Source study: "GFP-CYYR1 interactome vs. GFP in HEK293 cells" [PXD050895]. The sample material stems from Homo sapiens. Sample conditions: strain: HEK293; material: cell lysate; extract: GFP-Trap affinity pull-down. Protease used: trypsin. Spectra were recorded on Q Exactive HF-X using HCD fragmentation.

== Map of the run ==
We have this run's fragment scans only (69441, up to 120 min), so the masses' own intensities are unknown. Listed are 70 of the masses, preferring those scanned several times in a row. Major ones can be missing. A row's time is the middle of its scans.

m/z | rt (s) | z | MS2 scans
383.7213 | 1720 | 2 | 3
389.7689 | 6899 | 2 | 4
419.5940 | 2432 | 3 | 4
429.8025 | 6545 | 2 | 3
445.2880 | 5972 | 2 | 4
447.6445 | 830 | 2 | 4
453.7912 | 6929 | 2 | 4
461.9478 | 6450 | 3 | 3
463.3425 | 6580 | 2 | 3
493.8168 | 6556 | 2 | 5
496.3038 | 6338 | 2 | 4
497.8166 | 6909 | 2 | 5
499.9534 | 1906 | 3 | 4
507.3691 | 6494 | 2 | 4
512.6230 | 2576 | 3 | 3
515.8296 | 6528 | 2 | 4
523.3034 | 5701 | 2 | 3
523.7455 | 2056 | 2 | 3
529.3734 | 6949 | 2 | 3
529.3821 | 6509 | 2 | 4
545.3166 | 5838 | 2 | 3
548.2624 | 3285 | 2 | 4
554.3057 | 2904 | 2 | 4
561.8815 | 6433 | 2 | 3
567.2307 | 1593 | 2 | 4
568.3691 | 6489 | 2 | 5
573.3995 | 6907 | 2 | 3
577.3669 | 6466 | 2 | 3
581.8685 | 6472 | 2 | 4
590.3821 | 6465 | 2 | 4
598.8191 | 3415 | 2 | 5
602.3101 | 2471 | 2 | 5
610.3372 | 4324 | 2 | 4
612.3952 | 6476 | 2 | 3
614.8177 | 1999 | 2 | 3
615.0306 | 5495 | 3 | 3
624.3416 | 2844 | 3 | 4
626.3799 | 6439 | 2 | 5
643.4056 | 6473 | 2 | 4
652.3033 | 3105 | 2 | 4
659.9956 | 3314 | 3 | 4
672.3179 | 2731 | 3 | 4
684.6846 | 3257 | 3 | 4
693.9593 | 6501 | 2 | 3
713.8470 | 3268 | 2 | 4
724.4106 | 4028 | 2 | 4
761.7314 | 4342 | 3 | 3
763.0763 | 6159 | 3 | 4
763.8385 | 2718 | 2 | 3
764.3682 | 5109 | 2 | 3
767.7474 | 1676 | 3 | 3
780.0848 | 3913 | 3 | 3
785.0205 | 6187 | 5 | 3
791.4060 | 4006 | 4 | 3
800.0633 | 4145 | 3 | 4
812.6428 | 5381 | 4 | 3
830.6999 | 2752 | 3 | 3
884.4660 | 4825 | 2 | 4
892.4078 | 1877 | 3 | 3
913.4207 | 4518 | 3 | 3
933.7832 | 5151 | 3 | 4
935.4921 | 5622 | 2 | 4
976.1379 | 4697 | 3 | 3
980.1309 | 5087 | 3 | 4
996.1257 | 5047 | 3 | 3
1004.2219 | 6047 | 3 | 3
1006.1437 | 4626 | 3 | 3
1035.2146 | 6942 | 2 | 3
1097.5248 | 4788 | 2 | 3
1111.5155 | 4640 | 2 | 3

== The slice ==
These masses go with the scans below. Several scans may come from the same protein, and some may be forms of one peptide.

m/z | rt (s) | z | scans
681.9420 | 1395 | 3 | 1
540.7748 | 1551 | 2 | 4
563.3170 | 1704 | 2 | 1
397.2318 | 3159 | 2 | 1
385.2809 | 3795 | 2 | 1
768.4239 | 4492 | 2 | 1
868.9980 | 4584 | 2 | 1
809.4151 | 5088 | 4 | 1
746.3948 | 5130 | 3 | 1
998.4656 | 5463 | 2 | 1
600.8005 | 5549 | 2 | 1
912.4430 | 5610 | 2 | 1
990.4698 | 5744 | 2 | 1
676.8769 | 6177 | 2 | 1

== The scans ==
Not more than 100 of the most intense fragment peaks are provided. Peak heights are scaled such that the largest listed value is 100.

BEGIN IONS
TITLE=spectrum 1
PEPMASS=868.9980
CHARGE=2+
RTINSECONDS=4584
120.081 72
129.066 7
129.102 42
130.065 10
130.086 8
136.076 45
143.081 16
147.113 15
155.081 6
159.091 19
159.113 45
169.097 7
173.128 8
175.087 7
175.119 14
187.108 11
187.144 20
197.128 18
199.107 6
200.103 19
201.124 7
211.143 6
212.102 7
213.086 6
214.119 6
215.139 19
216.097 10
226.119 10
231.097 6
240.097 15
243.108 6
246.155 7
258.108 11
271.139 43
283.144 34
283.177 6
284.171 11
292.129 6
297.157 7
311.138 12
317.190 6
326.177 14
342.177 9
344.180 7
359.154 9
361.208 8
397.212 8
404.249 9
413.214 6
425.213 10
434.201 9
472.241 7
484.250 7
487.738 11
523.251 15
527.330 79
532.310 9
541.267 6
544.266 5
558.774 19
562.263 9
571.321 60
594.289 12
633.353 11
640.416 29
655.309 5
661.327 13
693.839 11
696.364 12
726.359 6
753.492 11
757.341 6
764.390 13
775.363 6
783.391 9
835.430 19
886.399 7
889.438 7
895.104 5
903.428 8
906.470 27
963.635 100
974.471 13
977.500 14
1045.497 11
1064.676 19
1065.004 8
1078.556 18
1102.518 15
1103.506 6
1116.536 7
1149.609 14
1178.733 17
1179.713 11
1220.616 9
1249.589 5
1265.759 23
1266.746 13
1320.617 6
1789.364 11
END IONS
Proposed sequence: LTEQSNTPLLLPLAAR
Confidence: high
From: Isoform ZAKbeta of Mitogen-activated protein kinase kinase kinase 20 (MAP3K20, Q9NYL2-2)
Annotated peaks: y1 (175.119) | a2 (187.144) | b2-H2O (197.128) | b2 (215.139) | y2 (246.155) | y3 (317.190) | b3-H2O (326.177) | b3 (344.180) | internal-TEQ (359.154) | b4 (472.241) | y5 (527.330) | b5-H2O (541.267) | y6 (640.416) | b6-H2O (655.309) | y7 (753.492) | b7-NH3 (757.341) | y9 (963.635) | y10 (1064.676) | y11 (1178.733) | y12 (1265.759)

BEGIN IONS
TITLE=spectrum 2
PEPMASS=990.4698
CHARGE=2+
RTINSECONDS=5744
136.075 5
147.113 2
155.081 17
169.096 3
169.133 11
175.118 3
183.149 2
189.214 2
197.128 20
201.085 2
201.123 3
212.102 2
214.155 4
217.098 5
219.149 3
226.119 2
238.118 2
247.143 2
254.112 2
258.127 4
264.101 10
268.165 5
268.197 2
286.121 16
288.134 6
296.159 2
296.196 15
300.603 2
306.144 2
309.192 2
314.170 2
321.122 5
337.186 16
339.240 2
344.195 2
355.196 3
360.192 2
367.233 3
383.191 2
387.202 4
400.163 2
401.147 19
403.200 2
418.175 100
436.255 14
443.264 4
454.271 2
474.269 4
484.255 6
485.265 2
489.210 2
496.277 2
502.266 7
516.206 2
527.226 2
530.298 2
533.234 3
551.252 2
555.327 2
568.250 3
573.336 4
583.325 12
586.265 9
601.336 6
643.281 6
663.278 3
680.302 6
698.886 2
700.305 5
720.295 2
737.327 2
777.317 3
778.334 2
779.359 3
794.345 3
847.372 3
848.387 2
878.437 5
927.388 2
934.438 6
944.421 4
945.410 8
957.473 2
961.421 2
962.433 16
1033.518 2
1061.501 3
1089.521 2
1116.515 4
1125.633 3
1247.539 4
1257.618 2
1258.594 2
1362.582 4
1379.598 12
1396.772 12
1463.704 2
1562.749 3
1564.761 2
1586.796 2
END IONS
Proposed sequence: FSAPVVPSSFNFGGPAPGMN
Confidence: high
From: Importin-7 (IPO7, O95373)
Annotated peaks: internal-GP (155.081) | internal-AP (169.096) | internal-PV-CO (169.133) | internal-PV (197.128) | internal-GGP (212.102) | b2-H2O (217.098) | internal-GPA (226.119) | y2 (264.101) | internal-APV (268.165) | internal-PGM (286.121) | b3-H2O (288.134) | internal-PVV (296.196) | b3 (306.144) | y3 (321.122) | internal-SAPV (355.196) | internal-APVV (367.233) | y4-H2O (400.163) | y4-NH3 (401.147) | b4 (403.200) | y4 (418.175) | a5 (474.269) | b5-H2O (484.255) | y5 (489.210) | b5 (502.266) | internal-PSSFN (533.234) | a6 (573.336) | b6-H2O (583.325) | y6 (586.265) | b6 (601.336) | y7 (643.281) | internal-PSSFNF (680.302) | y8 (700.305) | y9 (847.372) | y10 (961.421) | b11-NH3 (1116.515) | y14-NH3 (1362.582) | y14 (1379.598) | b16 (1562.749)

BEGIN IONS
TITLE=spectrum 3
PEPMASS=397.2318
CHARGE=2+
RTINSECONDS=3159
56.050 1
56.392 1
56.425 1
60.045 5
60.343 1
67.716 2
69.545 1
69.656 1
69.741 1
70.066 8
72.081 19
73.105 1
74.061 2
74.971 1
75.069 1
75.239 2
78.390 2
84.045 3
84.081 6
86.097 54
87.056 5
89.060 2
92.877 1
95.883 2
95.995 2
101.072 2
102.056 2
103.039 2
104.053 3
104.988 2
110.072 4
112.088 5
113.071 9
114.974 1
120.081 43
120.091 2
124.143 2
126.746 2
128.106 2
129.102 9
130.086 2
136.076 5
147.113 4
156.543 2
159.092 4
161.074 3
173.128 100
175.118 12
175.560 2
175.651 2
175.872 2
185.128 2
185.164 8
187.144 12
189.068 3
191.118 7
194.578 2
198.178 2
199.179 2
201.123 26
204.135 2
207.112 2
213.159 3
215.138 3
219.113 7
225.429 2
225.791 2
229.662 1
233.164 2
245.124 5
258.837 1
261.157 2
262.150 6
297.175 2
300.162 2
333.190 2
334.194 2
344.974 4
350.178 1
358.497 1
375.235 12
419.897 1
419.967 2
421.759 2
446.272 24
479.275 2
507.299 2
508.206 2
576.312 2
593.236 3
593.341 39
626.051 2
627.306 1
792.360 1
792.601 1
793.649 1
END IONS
Proposed sequence: SLFALSR
Confidence: medium
From: DNA replication ATP-dependent helicase/nuclease DNA2 (DNA2, P51530), if the peptide is right
Annotated peaks: a1 (60.045) | Imm-L/I (86.097) | Imm-R-NH3 (112.088) | Imm-F (120.081) | a2 (173.128) | y1 (175.118) | internal-AL (185.128) | internal-FA-CO (191.118) | b2 (201.123) | internal-FA (219.113) | y2-NH3 (245.124) | y2 (262.150) | y5^2 (297.175) | y3 (375.235) | y4 (446.272) | y5-NH3 (576.312) | y5 (593.341)

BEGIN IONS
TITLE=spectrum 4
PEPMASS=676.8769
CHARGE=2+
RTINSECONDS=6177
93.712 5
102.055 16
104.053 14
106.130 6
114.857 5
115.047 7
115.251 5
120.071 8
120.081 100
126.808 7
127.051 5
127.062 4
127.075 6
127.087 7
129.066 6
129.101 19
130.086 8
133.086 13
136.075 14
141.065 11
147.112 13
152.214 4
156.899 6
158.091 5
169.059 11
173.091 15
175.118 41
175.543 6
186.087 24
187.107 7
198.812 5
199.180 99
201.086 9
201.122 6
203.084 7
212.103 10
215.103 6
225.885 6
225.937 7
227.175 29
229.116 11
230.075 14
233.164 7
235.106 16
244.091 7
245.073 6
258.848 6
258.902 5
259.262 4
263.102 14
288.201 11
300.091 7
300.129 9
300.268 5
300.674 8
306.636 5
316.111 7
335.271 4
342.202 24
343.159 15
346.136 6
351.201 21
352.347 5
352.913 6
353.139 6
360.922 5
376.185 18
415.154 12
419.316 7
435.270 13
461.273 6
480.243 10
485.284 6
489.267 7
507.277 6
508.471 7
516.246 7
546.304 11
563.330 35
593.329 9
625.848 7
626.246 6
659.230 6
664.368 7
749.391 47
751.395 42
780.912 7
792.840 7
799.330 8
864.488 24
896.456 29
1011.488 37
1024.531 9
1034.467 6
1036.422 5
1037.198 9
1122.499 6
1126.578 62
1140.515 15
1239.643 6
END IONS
Proposed sequence: IIDFLSALEGFK
Confidence: high
From: DNA mismatch repair protein Msh6 (MSH6, P52701)
Annotated peaks: Imm-E (102.055) | Imm-F (120.081) | y1-H2O (129.101) | y1-NH3 (130.086) | y1 (147.112) | a2 (199.180) | b2 (227.175) | b3 (342.202) | y3 (351.201) | internal-IDF (376.185) | a4 (461.273) | y4 (480.243) | b4 (489.267) | y5 (593.329) | y6 (664.368) | y7 (751.395) | y8 (864.488) | y10 (1126.578) | y11 (1239.643)
Probably mixed in: GQNDLMGTAEDFADQFLR [z=3] - y1 (175.118) | b2 (186.087) | y2 (288.201) | b3 (300.129) | b4 (415.154) | y3 (435.270) | y4 (563.330) | y6 (749.391) | y7 (896.456) | y8 (1011.488)

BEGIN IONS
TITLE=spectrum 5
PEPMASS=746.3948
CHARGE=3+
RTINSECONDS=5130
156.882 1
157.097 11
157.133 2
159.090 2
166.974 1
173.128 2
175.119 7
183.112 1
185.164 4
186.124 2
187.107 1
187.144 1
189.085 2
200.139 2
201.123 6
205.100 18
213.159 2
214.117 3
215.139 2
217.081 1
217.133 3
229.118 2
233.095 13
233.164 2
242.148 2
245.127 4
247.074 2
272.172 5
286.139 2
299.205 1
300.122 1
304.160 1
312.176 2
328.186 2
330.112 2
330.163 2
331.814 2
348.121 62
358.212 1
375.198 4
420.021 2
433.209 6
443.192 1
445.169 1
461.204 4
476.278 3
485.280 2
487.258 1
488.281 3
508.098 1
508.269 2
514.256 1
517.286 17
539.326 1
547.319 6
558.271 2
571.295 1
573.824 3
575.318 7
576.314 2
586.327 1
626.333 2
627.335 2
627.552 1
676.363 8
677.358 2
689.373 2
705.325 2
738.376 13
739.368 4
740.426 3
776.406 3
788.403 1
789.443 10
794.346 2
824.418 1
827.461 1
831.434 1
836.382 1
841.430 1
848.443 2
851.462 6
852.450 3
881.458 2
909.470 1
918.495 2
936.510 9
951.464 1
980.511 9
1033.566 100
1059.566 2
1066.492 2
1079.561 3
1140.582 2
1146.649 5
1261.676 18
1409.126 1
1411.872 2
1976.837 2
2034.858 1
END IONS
Proposed sequence: GKNVDLISETTVELYSLAER
Confidence: fairly high
From: Protein kinase C theta type (PRKCQ, Q04759)
Annotated peaks: y1 (175.119) | b2 (186.124) | a3 (272.172) | y2 (304.160) | y3 (375.198) | y4 (488.281) | b5 (514.256) | b11-NH3^2 (571.295) | y5 (575.318) | b6 (627.335) | y6 (738.376) | b7 (740.426) | b8 (827.461) | y7 (851.462) | y8 (980.511) | y9 (1079.561) | b11-H2O (1140.582)

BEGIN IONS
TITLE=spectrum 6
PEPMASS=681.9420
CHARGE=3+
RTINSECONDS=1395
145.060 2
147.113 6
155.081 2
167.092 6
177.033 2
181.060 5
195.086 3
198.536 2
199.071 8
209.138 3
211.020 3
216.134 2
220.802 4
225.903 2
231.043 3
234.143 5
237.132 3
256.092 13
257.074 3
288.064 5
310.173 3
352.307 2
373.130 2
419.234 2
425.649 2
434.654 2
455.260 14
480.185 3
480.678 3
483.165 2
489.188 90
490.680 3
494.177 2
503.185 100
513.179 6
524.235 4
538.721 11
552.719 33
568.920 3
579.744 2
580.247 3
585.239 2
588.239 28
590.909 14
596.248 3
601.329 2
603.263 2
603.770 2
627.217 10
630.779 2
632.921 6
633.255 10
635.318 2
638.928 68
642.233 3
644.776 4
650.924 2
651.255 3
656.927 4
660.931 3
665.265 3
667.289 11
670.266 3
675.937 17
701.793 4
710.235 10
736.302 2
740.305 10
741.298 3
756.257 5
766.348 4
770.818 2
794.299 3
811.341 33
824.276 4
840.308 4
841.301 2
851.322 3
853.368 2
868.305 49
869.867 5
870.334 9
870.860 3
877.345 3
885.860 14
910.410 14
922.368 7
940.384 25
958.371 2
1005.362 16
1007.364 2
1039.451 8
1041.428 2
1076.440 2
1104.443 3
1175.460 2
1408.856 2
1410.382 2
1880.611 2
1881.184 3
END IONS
Proposed sequence: unidentified

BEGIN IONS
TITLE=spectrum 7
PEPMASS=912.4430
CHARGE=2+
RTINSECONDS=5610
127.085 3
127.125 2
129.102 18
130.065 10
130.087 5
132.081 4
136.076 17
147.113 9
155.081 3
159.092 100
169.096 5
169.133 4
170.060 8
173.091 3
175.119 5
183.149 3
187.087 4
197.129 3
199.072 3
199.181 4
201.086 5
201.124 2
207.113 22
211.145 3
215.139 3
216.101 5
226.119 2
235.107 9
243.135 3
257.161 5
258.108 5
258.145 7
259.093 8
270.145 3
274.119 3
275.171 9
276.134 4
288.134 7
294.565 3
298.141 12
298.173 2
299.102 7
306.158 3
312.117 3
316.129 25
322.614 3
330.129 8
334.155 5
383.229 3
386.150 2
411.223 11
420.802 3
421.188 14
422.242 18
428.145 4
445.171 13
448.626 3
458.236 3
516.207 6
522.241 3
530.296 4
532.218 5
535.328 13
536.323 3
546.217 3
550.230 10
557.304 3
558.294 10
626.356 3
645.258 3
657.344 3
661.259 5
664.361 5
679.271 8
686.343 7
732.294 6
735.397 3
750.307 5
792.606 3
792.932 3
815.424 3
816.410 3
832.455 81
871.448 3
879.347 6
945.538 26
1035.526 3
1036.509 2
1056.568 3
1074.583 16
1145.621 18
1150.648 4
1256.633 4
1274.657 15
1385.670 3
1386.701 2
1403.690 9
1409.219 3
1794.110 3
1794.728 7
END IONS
Proposed sequence: SFWEEAELPAELFQK
Confidence: high
From: DNA replication ATP-dependent helicase/nuclease DNA2 (DNA2, P51530)
Annotated peaks: y1-H2O (129.102) | y1-NH3 (130.087) | y1 (147.113) | Imm-W (159.092) | internal-PA (169.096) | internal-EA-CO (173.091) | internal-LP-CO (183.149) | internal-EA (201.086) | a2 (207.113) | internal-LP (211.145) | internal-EL-CO (215.139) | b2 (235.107) | internal-EL (243.135) | y2-H2O (257.161) | y2-NH3 (258.145) | internal-EE (259.093) | y2 (275.171) | internal-FQ (276.134) | internal-WE-CO (288.134) | internal-PAE (298.141) | internal-FW-CO (306.158) | internal-EEA-H2O (312.117) | internal-WE (316.129) | internal-EEA (330.129) | internal-FW (334.155) | internal-AELP (411.223) | b3 (421.188) | y3 (422.242) | internal-WEE (445.171) | internal-WEEA (516.207) | b4-H2O (532.218) | y4 (535.328) | b4 (550.230) | internal-PAELF (558.294) | b5-H2O (661.259) | y5 (664.361) | b5 (679.271) | b6-H2O (732.294) | y6 (735.397) | b6 (750.307) | y7-NH3 (815.424) | y7 (832.455) | b7 (879.347) | y8 (945.538) | y9-H2O (1056.568) | y9 (1074.583) | y10 (1145.621) | y11-H2O (1256.633) | y11 (1274.657) | y12 (1403.690)

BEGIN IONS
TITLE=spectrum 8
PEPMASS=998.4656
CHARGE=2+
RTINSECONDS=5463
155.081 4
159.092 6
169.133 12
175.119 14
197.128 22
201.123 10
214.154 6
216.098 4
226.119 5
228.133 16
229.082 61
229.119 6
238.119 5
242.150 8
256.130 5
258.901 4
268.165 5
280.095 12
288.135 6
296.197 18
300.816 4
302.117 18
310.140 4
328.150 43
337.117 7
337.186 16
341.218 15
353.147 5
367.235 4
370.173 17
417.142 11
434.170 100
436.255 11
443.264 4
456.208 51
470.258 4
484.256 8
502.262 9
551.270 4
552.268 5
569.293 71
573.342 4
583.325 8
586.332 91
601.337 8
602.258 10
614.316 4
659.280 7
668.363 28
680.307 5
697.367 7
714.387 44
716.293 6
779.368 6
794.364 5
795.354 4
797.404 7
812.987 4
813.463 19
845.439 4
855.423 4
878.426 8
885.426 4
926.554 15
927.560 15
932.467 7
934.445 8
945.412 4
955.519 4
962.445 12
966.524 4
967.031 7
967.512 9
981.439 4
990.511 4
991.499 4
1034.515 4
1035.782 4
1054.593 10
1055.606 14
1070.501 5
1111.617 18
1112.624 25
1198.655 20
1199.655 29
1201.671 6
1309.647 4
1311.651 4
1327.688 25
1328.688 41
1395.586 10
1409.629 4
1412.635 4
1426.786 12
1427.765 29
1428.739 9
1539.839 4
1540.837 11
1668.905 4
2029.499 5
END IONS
Relative to scan 2, the neutral mass is about 15.99 Da heavier. Recurring here: scan 2's b5 and b6. Shifted by that mass: that scan's y2 to 280.095, y3 to 337.117, y4 to 434.170, y6 to 602.258, y7 to 659.280.
Proposed sequence: FSAPVVPSSFNFGGPAPGM(ox)N
Confidence: fairly high
From: Importin-7 (IPO7, O95373)
Annotated peaks: y2-CH4SO (216.098) | y2 (280.095) | b3-H2O (288.135) | y3 (337.117) | y4-CH4SO (370.173) | y4-NH3 (417.142) | y4 (434.170) | b5-H2O (484.256) | b5 (502.262) | a6 (573.342) | b6-H2O (583.325) | b6 (601.337) | y6 (602.258) | y7 (659.280) | y8 (716.293) | y14 (1395.586)

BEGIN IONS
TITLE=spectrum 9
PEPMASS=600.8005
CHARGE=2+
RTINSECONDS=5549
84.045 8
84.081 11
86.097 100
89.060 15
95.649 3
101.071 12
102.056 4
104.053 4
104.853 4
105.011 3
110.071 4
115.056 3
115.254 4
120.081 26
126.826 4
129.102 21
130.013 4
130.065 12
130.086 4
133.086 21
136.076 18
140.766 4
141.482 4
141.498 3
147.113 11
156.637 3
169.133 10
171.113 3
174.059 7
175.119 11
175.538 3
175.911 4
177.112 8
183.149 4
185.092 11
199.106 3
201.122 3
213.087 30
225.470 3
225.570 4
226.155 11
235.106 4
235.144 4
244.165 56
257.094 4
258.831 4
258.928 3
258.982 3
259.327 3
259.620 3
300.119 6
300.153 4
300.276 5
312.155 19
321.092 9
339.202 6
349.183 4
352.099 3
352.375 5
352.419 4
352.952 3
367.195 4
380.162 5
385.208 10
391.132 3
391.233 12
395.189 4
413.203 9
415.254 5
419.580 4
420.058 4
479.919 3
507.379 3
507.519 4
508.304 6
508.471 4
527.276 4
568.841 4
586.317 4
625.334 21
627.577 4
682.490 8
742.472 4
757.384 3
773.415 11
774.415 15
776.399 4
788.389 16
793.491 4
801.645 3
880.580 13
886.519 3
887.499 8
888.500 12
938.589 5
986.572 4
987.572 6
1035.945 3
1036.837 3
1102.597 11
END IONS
Proposed sequence: (pyro)-QSTLYSFFPK
Confidence: high
From: DNA mismatch repair protein Msh6 (MSH6, P52701)
Annotated peaks: a1 (84.045) | Imm-K-NH3 (84.081) | Imm-L/I (86.097) | Imm-Q (101.071) | Imm-F (120.081) | y1-H2O (129.102) | y1-NH3 (130.086) | Imm-Y (136.076) | y1 (147.113) | y2-H2O (226.155) | y2 (244.165) | b3 (300.119) | a4 (385.208) | y3 (391.233) | b4-H2O (395.189) | b4 (413.203) | y5 (625.334)

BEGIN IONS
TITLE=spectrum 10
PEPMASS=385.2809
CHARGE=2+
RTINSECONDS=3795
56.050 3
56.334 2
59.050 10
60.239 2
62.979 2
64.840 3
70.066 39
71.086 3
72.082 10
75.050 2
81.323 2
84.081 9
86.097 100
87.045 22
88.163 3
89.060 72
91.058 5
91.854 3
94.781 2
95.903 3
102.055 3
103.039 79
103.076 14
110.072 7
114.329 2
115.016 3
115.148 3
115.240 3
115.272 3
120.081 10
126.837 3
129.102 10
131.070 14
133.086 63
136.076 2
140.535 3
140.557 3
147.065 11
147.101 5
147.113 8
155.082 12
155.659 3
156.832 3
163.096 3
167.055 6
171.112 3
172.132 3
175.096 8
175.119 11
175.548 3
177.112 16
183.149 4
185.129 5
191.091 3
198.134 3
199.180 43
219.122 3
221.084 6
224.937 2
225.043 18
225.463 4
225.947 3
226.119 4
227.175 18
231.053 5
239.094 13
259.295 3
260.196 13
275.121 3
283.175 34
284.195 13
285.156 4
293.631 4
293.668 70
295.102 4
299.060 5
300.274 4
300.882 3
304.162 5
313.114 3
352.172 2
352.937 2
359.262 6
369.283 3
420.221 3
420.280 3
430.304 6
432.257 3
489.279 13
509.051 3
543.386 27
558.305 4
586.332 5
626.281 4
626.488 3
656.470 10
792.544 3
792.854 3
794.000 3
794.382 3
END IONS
Proposed sequence: LLLAVLK
Confidence: high
From: Mismatch repair endonuclease PMS2 (PMS2, P54278) (or a close relative)
Annotated peaks: Imm-V (72.082) | Imm-K-NH3 (84.081) | Imm-L/I (86.097) | y1-H2O (129.102) | y1 (147.113) | a2 (199.180) | b2 (227.175) | y2 (260.196) | internal-LAV (284.195) | y3 (359.262) | y4 (430.304) | y5 (543.386) | y6 (656.470)

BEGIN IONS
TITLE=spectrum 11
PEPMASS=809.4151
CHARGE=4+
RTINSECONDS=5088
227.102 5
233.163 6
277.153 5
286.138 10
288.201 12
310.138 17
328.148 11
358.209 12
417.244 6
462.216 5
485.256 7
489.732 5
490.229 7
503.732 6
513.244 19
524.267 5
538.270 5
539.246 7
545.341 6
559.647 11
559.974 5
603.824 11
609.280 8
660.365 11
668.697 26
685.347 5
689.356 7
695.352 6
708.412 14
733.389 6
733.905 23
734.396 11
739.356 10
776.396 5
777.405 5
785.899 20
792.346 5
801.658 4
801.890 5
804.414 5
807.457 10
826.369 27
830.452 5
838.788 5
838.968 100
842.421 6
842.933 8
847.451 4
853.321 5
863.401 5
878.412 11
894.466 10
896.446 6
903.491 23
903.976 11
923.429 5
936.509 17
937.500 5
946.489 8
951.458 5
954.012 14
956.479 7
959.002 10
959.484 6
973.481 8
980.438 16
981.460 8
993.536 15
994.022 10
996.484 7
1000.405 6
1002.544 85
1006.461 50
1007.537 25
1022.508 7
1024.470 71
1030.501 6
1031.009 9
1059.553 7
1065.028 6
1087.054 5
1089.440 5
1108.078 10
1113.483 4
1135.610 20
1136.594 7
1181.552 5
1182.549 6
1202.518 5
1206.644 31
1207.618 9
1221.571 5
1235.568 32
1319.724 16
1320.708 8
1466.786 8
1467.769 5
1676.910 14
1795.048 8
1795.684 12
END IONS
Proposed sequence: no reliable match

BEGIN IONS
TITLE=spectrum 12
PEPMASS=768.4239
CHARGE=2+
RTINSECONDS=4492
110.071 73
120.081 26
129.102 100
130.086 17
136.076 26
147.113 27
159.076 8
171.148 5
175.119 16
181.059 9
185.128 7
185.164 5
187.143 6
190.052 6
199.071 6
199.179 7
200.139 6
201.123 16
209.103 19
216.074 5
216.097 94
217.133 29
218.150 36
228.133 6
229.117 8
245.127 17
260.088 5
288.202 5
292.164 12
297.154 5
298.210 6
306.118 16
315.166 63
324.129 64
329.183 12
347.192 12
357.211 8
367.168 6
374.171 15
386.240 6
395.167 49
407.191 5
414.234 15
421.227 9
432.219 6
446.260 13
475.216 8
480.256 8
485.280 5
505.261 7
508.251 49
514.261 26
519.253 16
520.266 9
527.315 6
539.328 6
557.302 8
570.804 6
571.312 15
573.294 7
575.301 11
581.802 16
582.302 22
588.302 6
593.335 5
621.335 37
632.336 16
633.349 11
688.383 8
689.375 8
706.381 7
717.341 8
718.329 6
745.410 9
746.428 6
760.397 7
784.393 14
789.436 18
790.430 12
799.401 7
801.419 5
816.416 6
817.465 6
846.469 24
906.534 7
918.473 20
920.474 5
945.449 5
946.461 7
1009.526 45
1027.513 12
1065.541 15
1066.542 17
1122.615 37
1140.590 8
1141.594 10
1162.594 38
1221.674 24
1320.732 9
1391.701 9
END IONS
Proposed sequence: SQVVLYTLLSQER
Confidence: high
From: DNA replication ATP-dependent helicase/nuclease DNA2 (DNA2, P51530)
Annotated peaks: Imm-Y (136.076) | y1 (175.119) | b2-NH3 (199.071) | b2 (216.097) | b3-H2O (297.154) | b3 (315.166) | internal-LSQ (329.183) | a4 (386.240) | b4 (414.234) | y3 (432.219) | y8^2 (505.261) | y4 (519.253) | b5 (527.315) | y5 (632.336) | y6 (745.410) | y7 (846.469) | y8 (1009.526) | y9 (1122.615) | y10 (1221.674) | y11 (1320.732)

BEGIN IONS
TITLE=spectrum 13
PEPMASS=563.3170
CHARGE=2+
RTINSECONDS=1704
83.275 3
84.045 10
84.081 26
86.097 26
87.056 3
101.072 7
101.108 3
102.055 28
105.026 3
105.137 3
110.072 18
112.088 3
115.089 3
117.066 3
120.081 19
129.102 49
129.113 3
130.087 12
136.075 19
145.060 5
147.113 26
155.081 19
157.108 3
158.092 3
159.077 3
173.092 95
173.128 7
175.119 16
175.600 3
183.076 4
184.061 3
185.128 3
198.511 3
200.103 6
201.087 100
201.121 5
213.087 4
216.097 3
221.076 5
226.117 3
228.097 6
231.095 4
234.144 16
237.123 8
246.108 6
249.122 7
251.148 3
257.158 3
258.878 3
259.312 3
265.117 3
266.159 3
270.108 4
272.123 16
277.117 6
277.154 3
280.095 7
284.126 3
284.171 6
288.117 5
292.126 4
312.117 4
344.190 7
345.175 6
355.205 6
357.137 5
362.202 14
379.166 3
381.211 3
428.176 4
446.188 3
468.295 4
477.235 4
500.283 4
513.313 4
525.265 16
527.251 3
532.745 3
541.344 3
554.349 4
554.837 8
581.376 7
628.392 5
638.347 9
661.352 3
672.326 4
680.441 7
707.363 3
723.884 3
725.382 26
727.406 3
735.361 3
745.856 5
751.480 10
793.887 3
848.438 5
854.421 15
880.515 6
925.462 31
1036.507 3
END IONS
Proposed sequence: SGTEAVLIAHK
Confidence: high
From: Kinetochore-associated protein 1 (KNTC1, P50748)
Annotated peaks: Imm-E-H2O (84.045) | Imm-K-NH3 (84.081) | Imm-L/I (86.097) | Imm-K (101.108) | Imm-E (102.055) | Imm-H (110.072) | a2 (117.066) | y1-H2O (129.102) | y1-NH3 (130.087) | b2 (145.060) | y1 (147.113) | b3-H2O (228.097) | b3 (246.108) | y2-H2O (266.159) | y2 (284.171) | y3 (355.205) | b4-H2O (357.137) | b5-H2O (428.176) | b5 (446.188) | y4 (468.295) | b6-H2O (527.251) | y5 (581.376) | y6 (680.441) | y7 (751.480) | y8 (880.515)
Probably mixed in: AEAESLYQSK [z=2] - b2 (201.087) | y2 (234.144) | b3 (272.123) | y3 (362.202) | y4 (525.265) | y5 (638.347) | y6 (725.382) | y7 (854.421) | y8 (925.462)

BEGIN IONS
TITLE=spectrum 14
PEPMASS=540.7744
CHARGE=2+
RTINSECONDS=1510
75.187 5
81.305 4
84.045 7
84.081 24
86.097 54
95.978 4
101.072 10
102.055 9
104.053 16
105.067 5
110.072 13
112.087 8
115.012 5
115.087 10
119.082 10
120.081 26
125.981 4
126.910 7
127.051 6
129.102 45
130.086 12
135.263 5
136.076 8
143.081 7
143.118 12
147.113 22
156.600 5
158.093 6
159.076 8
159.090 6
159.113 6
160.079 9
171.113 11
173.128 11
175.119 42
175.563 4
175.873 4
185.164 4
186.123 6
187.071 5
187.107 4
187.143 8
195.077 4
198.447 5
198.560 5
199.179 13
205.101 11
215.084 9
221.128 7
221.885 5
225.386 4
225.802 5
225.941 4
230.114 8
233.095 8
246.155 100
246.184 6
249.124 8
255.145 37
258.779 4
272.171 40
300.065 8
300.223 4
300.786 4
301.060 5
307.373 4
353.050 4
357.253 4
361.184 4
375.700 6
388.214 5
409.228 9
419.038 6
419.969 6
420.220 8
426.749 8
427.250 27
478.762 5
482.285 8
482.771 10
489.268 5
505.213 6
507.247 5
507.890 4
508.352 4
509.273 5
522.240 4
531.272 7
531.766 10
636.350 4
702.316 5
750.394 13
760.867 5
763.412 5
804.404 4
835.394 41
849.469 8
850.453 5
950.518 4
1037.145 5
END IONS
Proposed sequence: no peptide assigned

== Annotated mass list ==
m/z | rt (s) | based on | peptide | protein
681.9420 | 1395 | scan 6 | no label | -
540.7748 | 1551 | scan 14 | no label | -
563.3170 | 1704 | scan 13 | SGTEAVLIAHK | KNTC1
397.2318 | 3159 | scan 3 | SLFALSR (uncertain) | DNA2, if the peptide is right
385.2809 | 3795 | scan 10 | LLLAVLK | PMS2 (or a close relative)
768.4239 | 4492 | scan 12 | SQVVLYTLLSQER | DNA2
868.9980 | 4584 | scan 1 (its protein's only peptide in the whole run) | LTEQSNTPLLLPLAAR | MAP3K20 (rests on one peptide)
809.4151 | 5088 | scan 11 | no label | -
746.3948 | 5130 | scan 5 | GKNVDLISETTVELYSLAER | PRKCQ
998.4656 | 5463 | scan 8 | FSAPVVPSSFNFGGPAPGM(ox)N | IPO7
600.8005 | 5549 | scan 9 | (pyro)-QSTLYSFFPK | MSH6
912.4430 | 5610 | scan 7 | SFWEEAELPAELFQK | DNA2
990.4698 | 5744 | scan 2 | FSAPVVPSSFNFGGPAPGMN | IPO7
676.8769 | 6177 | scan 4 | IIDFLSALEGFK | MSH6

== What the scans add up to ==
- Scans 4 and 9: 2 peptides of DNA mismatch repair protein Msh6 (MSH6, P52701). These scans cover residues 4-13 and 855-866 of its 1360 residues.
- Scans 7 and 12: 2 peptides of DNA replication ATP-dependent helicase/nuclease DNA2 (DNA2, P51530). These scans cover residues 14-28 and 312-324 of its 1060 residues. Scan 3 may belong here too.